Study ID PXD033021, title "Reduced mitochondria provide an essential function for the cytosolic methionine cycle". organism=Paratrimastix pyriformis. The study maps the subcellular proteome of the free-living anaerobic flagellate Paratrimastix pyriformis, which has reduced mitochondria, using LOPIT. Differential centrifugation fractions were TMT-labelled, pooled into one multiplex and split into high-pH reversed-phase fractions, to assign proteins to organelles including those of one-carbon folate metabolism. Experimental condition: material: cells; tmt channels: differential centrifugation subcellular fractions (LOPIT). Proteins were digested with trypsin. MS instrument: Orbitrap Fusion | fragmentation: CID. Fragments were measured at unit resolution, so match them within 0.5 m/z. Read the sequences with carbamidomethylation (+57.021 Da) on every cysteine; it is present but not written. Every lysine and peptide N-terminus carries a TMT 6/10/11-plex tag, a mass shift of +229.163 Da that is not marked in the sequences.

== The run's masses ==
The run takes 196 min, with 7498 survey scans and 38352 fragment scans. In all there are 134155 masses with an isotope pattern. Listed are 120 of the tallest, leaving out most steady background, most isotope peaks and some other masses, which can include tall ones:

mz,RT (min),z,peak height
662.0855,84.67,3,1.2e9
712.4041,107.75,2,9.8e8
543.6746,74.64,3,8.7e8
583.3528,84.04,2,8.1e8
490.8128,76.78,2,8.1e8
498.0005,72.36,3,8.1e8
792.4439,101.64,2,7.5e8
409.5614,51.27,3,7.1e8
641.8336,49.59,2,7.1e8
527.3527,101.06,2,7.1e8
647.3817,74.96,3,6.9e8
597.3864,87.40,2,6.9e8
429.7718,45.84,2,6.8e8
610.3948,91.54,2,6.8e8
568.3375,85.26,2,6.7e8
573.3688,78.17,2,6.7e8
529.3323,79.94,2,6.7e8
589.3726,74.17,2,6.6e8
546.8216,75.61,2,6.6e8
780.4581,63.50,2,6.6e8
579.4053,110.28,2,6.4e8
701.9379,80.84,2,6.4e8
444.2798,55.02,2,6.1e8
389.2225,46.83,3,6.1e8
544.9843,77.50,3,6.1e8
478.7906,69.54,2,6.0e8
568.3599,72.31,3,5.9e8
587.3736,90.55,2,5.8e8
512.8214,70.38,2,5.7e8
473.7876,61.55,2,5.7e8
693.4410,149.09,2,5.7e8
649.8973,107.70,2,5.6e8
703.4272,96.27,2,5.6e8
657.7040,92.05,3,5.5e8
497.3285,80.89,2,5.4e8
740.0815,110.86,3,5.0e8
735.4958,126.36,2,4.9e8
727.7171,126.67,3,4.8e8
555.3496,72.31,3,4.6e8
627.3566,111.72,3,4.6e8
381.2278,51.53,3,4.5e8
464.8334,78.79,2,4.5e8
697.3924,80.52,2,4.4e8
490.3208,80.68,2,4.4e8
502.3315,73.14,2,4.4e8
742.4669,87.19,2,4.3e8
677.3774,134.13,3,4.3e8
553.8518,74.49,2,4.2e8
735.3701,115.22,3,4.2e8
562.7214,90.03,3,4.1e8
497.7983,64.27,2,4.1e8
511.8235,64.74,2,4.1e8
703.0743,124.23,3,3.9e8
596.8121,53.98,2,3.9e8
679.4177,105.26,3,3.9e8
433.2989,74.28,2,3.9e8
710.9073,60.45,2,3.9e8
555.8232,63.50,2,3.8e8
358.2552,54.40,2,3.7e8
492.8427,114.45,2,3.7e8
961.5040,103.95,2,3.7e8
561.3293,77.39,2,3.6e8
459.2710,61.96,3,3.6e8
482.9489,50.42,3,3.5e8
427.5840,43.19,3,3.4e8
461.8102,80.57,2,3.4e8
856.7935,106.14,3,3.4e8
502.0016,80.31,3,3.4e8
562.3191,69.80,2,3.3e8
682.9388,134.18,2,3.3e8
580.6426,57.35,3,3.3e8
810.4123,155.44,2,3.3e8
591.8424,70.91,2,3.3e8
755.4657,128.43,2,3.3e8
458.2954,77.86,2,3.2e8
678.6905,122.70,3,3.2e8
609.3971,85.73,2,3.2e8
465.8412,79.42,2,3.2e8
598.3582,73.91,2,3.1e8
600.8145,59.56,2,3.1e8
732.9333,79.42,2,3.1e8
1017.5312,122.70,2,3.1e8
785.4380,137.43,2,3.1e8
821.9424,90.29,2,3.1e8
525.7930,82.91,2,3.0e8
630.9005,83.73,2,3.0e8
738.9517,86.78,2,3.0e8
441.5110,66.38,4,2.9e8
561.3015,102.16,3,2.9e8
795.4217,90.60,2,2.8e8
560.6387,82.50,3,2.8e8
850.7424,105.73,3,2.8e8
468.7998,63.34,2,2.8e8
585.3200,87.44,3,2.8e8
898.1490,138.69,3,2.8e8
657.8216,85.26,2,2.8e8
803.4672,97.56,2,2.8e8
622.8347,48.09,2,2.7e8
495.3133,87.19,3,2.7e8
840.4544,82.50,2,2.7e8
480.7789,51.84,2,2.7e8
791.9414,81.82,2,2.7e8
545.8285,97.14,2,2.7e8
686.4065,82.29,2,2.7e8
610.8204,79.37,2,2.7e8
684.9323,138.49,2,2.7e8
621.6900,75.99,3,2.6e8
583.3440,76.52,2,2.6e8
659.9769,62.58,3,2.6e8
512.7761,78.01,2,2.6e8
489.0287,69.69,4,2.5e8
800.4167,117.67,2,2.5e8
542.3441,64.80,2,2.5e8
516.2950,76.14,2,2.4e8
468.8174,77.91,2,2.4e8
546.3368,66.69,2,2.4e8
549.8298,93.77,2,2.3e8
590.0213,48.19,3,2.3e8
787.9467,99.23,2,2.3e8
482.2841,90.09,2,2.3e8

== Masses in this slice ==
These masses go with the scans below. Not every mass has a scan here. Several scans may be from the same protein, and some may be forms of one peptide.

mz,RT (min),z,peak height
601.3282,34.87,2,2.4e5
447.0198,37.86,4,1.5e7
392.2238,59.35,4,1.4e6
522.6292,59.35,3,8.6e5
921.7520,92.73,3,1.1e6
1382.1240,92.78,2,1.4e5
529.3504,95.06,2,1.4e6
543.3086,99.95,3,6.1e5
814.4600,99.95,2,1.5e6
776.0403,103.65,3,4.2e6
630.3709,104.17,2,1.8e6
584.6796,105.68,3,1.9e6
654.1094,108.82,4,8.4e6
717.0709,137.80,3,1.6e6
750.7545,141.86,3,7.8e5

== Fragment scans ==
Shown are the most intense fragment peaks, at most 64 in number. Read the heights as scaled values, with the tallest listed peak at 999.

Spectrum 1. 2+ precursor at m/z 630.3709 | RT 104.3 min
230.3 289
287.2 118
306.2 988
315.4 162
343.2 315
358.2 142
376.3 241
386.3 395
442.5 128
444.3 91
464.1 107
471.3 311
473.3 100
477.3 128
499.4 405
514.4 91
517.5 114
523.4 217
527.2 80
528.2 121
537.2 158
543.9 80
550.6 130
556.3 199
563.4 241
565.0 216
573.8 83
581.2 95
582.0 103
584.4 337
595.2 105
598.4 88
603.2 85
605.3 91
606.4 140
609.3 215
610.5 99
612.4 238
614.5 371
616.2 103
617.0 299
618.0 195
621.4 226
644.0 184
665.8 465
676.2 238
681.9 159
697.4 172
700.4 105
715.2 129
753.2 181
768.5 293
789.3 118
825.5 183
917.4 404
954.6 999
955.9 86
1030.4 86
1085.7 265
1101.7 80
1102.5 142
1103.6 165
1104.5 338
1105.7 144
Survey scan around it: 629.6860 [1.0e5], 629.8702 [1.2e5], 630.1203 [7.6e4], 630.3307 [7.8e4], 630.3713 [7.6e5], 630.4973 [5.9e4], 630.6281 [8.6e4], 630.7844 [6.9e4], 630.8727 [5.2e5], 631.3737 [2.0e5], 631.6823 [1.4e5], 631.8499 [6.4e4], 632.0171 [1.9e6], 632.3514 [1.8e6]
Annotation:
306.2  y_2+ +MR
789.3  y_7+
917.4  y_8+ +Q
343.2  b_1+ +I
471.3  b_2+ +Q
584.4  b_3+ +I
697.4  b_4+ +L
768.5  b_5+ +A
825.5  b_6+ +G
954.6  b_7+ +E
1085.7  b_8+ +M
386.3  y_7-H2O++
556.3  a_3+
621.4  precursor-H2O++
Proposed sequence: IQILAGEMR (very strong)
From: CCR4-NOT transcription complex subunit 1 (PAPYR_2662, A0ABQ8UNT2)

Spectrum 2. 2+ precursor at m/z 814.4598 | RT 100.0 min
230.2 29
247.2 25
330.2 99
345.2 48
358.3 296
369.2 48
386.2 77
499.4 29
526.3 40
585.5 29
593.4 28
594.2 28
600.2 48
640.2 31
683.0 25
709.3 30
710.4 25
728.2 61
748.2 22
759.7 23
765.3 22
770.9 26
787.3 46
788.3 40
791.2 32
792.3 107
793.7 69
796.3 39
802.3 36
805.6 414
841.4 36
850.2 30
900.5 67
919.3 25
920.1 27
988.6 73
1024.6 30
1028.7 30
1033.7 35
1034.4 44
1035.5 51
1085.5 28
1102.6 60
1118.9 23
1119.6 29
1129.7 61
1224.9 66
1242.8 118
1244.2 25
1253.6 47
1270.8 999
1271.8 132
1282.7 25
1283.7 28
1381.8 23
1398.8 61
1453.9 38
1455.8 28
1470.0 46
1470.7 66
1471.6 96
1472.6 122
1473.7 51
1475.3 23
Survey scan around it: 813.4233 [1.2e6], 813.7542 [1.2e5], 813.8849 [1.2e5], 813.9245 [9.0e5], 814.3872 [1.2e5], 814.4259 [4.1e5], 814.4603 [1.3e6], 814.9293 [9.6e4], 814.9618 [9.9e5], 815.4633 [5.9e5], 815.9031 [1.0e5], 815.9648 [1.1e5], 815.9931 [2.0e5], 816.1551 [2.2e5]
Annotation:
386.2  y_3+ +PNR
499.4  y_4+ +L
988.6  y_8+
1102.6  y_9+ +N
1270.8  y_11+ +PA
358.3  b_1+ +Q
526.3  b_3+ +PA
900.5  b_6+ +NFL
1028.7  b_7+ +Q
1129.7  b_8+ +T
1242.8  b_9+ +L
1453.9  b_11+ +PN
369.2  y_3-NH3+
1085.5  y_9-NH3+
1253.6  y_11-NH3+
1224.9  b_9-H2O+
330.2  a_1+
805.6  precursor-H2O++
1271.8  y_11+ M+1
Proposed sequence: QPANFLQTLPNR (very strong)
From: CCR4-NOT transcription complex subunit 1 (PAPYR_2662, A0ABQ8UNT2)

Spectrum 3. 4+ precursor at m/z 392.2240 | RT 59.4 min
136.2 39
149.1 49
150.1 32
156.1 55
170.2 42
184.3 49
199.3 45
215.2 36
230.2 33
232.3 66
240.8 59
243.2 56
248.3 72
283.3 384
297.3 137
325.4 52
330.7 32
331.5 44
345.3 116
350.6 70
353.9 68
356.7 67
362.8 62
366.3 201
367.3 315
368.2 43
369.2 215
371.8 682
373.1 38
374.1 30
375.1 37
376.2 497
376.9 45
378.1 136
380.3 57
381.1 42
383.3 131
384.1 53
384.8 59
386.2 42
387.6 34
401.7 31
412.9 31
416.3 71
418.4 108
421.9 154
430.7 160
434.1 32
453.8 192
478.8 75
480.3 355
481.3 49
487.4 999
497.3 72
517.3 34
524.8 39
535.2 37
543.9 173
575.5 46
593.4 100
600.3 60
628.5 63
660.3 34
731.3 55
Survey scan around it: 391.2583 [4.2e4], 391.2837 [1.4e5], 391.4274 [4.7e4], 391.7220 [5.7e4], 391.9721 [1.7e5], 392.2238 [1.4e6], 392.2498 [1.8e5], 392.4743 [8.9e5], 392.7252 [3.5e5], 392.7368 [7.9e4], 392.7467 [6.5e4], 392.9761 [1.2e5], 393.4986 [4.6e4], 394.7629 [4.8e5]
Annotation:
232.3  y_2+ +GR
369.2  y_3+ +H
497.3  y_4+ +Q
660.3  y_5+ +Y
330.7  y_5++
731.3  y_6+ +A
366.3  y_6++
430.7  y_7++ +E
487.4  y_8++ +L
543.9  y_9++ +I
367.3  b_1+ +H
480.3  b_2+ +L
593.4  b_3+ +I
297.3  b_3++
418.4  b_5++ +LE
453.8  b_6++ +A
421.9  y_7-H2O++
136.2  imm Y
368.2  b_1+ M+1
481.3  b_2+ M+1
Proposed sequence: HLILEAYQHGR (very strong)
From: CCR4-NOT transcription complex subunit 1 (PAPYR_2662, A0ABQ8UNT2)

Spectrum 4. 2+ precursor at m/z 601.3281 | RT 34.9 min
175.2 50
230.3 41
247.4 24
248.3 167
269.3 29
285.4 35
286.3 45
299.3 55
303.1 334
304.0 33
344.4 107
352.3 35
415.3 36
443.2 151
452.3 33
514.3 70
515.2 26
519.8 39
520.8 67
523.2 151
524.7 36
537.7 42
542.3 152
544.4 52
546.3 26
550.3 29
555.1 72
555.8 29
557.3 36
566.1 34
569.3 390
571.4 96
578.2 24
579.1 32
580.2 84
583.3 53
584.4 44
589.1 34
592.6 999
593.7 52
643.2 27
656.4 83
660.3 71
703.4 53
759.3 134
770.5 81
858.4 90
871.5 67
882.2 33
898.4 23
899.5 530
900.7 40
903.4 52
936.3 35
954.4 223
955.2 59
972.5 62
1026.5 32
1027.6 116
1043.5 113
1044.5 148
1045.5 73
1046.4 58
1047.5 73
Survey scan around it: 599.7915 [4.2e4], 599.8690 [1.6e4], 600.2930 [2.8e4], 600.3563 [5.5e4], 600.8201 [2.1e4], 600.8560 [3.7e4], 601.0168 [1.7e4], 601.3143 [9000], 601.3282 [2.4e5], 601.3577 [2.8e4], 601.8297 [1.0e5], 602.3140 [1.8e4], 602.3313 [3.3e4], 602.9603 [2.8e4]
Annotation:
175.2  y_1+ +R
303.1  y_2+ +Q
546.3  y_4+ +NE
660.3  y_5+ +N
759.3  y_6+ +V
858.4  y_7+ +V
443.2  b_2+ +NV
542.3  b_3+ +V
656.4  b_4+ +N
770.5  b_5+ +N
899.5  b_6+ +E
1027.6  b_7+ +Q
643.2  y_5-NH3+
514.3  a_3+
871.5  a_6+
592.6  precursor-H2O++
900.7  b_6+ M+1
Proposed sequence: NVVNNEQR (very strong)
From: 77 kDa echinoderm microtubule-associated protein (PAPYR_3191, A0ABQ8UN01)

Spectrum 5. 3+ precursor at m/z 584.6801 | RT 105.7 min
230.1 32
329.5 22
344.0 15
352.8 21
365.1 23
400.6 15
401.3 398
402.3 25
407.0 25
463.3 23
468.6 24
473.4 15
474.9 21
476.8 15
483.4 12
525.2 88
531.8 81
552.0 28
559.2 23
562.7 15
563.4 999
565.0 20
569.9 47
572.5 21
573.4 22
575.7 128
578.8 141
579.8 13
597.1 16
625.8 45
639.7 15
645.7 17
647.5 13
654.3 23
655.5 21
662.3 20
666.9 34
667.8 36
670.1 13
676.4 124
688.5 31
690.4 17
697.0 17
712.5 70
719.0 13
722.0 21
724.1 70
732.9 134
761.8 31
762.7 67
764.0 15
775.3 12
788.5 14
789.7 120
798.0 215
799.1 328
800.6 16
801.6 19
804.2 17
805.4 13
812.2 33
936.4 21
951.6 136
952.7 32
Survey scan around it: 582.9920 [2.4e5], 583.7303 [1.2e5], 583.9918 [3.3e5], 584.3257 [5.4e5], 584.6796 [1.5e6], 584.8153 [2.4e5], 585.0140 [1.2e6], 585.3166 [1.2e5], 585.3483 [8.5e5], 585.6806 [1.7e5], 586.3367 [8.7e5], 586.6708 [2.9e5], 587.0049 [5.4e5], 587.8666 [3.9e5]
Annotation:
401.3  y_3+ +LLR
559.2  y_5+ +GT
951.6  y_8+ +FNM
712.5  y_10++ +KD
474.9  b_4++
531.8  b_5++ +N
625.8  b_7++ +MG
676.4  b_8++ +T
732.9  b_9++ +L
789.7  b_10++ +L
525.2  y_9-NH3++ or y_9-H2O++
578.8  precursor-H2O+++
402.3  y_3+ M+1
952.7  y_8+ M+1
Proposed sequence: VKDFNMGTLLR (very strong)
From: Polysaccharide biosynthesis domain-containing protein (PAPYR_4281, A0ABQ8UM80)

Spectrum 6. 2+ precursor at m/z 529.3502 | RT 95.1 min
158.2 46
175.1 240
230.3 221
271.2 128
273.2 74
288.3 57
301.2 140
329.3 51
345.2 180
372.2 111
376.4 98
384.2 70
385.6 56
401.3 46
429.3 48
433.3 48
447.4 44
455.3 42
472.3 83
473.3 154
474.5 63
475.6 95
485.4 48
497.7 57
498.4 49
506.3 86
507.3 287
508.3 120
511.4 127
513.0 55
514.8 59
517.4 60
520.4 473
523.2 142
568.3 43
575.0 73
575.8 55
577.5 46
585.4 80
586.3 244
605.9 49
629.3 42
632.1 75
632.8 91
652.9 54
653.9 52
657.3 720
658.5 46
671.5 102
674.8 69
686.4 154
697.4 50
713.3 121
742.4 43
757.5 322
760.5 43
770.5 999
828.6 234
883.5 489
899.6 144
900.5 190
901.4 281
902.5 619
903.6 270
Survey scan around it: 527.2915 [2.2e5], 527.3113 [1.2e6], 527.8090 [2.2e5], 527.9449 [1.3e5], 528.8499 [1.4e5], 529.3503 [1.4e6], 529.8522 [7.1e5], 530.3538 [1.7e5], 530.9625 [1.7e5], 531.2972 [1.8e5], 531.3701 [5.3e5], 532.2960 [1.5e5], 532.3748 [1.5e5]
Annotation:
175.1  y_1+ +R
288.3  y_2+ +L
401.3  y_3+ +L
472.3  y_4+ +A
585.4  y_5+ +L
686.4  y_6+ +T
757.5  y_7+ +A
301.2  b_1+ +A
372.2  b_2+ +A
473.3  b_3+ +T
586.3  b_4+ +L
657.3  b_5+ +A
770.5  b_6+ +L
883.5  b_7+ +L
271.2  y_2-NH3+
384.2  y_3-NH3+
273.2  a_1+
520.4  precursor-H2O++
474.5  b_3+ M+1
658.5  b_5+ M+1
Proposed sequence: AATLALLR (very strong)
From: CCR4-NOT transcription complex subunit 1 (PAPYR_2662, A0ABQ8UNT2)

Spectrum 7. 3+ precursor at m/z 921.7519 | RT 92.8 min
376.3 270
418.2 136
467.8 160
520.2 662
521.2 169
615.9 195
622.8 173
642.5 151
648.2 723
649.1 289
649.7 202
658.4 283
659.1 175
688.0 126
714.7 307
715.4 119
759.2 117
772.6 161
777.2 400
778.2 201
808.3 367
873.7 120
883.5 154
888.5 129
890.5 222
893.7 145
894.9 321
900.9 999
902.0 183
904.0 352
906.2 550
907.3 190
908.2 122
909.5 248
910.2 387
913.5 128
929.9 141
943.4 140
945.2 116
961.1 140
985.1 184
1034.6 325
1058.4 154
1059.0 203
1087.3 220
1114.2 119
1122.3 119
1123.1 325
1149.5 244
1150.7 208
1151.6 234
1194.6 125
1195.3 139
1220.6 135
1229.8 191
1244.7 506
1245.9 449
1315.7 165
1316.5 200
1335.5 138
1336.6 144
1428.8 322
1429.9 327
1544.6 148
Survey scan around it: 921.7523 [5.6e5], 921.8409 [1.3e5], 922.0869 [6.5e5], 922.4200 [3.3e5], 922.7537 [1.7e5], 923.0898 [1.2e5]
Annotation:
376.3  y_4+
520.2  y_6+ +GS
648.2  y_8+ +GA
777.2  y_9+ +E
906.2  y_10+ +E
1034.6  y_12+ +GA
1149.5  y_13+ +D
1220.6  y_14+ +A
1335.5  y_15+ +D
642.5  b_4+
943.4  b_7+ +DGE
1244.7  b_10+ +DGE
1315.7  b_11+ +A
1428.8  b_12+ +L
772.6  b_13++ +D
808.3  b_14++ +A
929.9  b_17++ +DGA
1087.3  b_20++ +EEG
1194.6  b_23++ +AGS
985.1  b_18-H2O++
1058.4  b_8+ or b_19++
521.2  y_6+ M+1
649.1  y_8+ M+1
778.2  y_9+ M+1
907.3  y_10+ M+1
1245.9  b_10+ M+1
1336.6  y_15+ M+1
1429.9  b_12+ M+1
Proposed sequence: LVAEDGEDGEALDADGAEEGAGSSGGR (very strong)
From: Uncharacterized protein (PAPYR_4018, A0ABQ8UPH4)

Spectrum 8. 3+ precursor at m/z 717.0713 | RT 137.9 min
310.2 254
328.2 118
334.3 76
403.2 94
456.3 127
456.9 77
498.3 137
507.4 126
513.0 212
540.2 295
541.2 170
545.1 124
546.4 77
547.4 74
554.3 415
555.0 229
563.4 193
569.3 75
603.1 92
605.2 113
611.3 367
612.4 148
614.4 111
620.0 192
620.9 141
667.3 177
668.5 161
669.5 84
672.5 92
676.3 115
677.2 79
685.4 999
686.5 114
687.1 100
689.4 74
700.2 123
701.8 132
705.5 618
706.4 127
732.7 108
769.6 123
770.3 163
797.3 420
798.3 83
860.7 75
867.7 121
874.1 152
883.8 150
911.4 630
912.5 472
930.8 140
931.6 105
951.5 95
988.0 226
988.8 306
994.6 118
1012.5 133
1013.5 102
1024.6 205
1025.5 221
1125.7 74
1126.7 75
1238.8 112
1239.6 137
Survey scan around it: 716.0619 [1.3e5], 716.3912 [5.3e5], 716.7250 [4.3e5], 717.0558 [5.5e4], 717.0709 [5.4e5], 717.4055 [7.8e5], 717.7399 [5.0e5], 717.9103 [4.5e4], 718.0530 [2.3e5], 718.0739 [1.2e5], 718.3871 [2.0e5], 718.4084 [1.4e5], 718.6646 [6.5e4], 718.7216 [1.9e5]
Annotation:
403.2  y_3+ +LDR
540.2  y_4+ +H
611.3  y_5+ +A
797.3  y_6+ +W
911.4  y_7+ +N
1024.6  y_8+ +I
569.3  y_9++ +L
614.4  b_4+
685.4  b_5+ +A
1012.5  b_8+ +PET
1125.7  b_9+ +L
563.4  b_9++
1238.8  b_10+ +I
874.1  b_14++
930.8  b_15++ +L
988.0  b_16++ +D
667.3  b_5-H2O+
554.3  b_9-H2O++
456.3  y_7++ or b_7++
620.0  b_10++ or y_10++
612.4  y_5+ M+1
686.5  b_5+ M+1
798.3  y_6+ M+1
912.5  y_7+ M+1
1013.5  b_8+ M+1
Proposed sequence: LAVTAPETLINWAHLDR (very strong)
From: CCR4-NOT transcription complex subunit 1 (PAPYR_2662, A0ABQ8UNT2)

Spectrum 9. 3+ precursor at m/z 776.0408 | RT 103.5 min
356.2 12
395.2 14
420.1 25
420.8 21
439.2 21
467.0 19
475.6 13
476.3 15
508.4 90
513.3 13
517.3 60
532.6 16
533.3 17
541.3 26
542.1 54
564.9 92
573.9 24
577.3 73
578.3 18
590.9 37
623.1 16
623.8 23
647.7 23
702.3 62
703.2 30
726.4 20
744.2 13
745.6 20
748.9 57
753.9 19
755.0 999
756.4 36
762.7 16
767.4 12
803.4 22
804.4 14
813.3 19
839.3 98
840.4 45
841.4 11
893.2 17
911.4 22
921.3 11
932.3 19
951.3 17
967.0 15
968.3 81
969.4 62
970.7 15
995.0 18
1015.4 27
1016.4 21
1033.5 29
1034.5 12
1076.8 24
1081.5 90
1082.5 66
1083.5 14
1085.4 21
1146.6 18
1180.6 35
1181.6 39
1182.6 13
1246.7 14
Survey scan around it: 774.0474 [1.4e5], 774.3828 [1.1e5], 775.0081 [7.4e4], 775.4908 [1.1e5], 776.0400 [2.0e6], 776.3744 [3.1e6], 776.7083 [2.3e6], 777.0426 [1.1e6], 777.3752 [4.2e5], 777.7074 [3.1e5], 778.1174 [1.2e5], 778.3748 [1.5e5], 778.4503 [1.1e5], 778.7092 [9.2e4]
Annotation:
542.1  y_4+
702.3  y_5+ +C
839.3  y_6+ +H
420.1  y_6++
968.3  y_7+ +E
1081.5  y_8+ +L
541.3  y_8++
1180.6  y_9+ +V
590.9  y_9++
577.3  b_3+ +M(ox)EA
803.4  b_5+ +PE
1033.5  b_7+ +ET
573.9  b_8++ +L
1076.8  b_16++
1015.4  b_7-H2O+
564.9  b_8-H2O++
508.4  y_12+++ or b_7-H2O++
578.3  b_3+ M+1
703.2  y_5+ M+1
804.4  b_5+ M+1
840.4  y_6+ M+1
969.4  y_7+ M+1
1016.4  b_7-H2O+ M+1
1034.5  b_7+ M+1
1082.5  y_8+ M+1
Proposed sequence: M(ox)EAPEETLVLEHCFGYR (very strong)
From: 77 kDa echinoderm microtubule-associated protein (PAPYR_3191, A0ABQ8UN01)

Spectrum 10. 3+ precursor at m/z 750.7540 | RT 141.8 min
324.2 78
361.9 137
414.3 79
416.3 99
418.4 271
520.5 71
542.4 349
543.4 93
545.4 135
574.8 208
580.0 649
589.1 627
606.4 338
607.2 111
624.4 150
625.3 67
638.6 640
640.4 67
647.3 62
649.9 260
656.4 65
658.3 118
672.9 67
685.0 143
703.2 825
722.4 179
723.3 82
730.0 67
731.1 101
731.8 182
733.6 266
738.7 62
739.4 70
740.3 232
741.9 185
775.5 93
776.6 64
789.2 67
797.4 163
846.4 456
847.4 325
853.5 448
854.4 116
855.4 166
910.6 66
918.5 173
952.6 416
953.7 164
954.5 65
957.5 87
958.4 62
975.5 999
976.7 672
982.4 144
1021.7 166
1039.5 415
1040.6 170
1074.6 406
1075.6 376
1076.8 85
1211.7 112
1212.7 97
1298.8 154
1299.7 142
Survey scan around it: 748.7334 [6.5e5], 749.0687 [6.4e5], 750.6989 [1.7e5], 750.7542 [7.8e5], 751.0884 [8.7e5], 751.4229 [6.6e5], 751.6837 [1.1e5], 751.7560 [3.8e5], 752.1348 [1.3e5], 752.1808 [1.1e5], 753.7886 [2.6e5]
Annotation:
416.3  y_3+ +QLR
545.4  y_4+ +E
658.3  y_5+ +L
789.2  y_6+ +M
846.4  y_7+ +G
975.5  y_8+ +E
1074.6  y_9+ +V
1211.7  y_10+ +H
606.4  y_10++
1298.8  y_11+ +S
649.9  y_11++
855.4  y_15++
414.3  b_2+ +AL
542.4  b_3+ +Q
740.3  b_5+ +PT
952.6  b_7+ +LV
1039.5  b_8+ +S
520.5  b_8++
589.1  b_9++ +H
638.6  b_10++ +V
703.2  b_11++ +E
731.8  b_12++ +G
918.5  b_15++ +MLE
982.4  b_16++ +Q
640.4  y_5-H2O+
957.5  y_8-H2O+
1021.7  b_8-H2O+
580.0  b_9-H2O++
722.4  b_5-H2O+ or b_12-H2O++
797.4  b_13++ or y_14-H2O++
853.5  b_6+ or b_14++
543.4  b_3+ M+1
953.7  b_7+ M+1
1040.6  b_8+ M+1
1212.7  y_10+ M+1
1299.7  y_11+ M+1
Proposed sequence: ALQPTLVSHVEGMLEQLR (very strong)
From: CCR4-NOT transcription complex subunit 1 (PAPYR_2662, A0ABQ8UNT2)

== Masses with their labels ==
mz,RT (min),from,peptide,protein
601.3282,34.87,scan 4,NVVNNEQR,77 kDa echinoderm microtubule-associated protein (A0ABQ8UN01)
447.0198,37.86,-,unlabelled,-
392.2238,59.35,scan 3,HLILEAYQHGR,CCR4-NOT transcription complex subunit 1 (A0ABQ8UNT2)
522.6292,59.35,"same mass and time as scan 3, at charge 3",HLILEAYQHGR,CCR4-NOT transcription complex subunit 1 (A0ABQ8UNT2)
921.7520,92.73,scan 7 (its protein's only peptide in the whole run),LVAEDGEDGEALDADGAEEGAGSSGGR,Uncharacterized protein (A0ABQ8UPH4) (rests on one peptide)
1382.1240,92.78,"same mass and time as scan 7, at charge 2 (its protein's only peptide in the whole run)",LVAEDGEDGEALDADGAEEGAGSSGGR,Uncharacterized protein (A0ABQ8UPH4) (rests on one peptide)
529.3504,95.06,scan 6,AATLALLR,CCR4-NOT transcription complex subunit 1 (A0ABQ8UNT2)
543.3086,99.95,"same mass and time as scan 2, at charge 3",QPANFLQTLPNR,CCR4-NOT transcription complex subunit 1 (A0ABQ8UNT2)
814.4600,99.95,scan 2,QPANFLQTLPNR,CCR4-NOT transcription complex subunit 1 (A0ABQ8UNT2)
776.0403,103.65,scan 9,M(ox)EAPEETLVLEHCFGYR,77 kDa echinoderm microtubule-associated protein (A0ABQ8UN01)
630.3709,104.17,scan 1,IQILAGEMR,CCR4-NOT transcription complex subunit 1 (A0ABQ8UNT2)
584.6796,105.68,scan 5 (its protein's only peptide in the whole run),VKDFNMGTLLR,Polysaccharide biosynthesis domain-containing protein (A0ABQ8UM80) (rests on one peptide)
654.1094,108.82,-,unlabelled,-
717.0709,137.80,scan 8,LAVTAPETLINWAHLDR,CCR4-NOT transcription complex subunit 1 (A0ABQ8UNT2)
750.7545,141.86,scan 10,ALQPTLVSHVEGMLEQLR,CCR4-NOT transcription complex subunit 1 (A0ABQ8UNT2)

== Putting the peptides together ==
- Scans 1, 2, 3, 6, 8 and 10: 6 peptides of CCR4-NOT transcription complex subunit 1 (PAPYR_2662, A0ABQ8UNT2). These scans cover residues 77-85, 524-540, 999-1016, 1349-1359, 1921-1928 and 2428-2439 of its 2720 residues.
- Scans 4 and 9: 2 peptides of 77 kDa echinoderm microtubule-associated protein (PAPYR_3191, A0ABQ8UN01). These scans cover residues 65-81 and 109-116 of its 665 residues.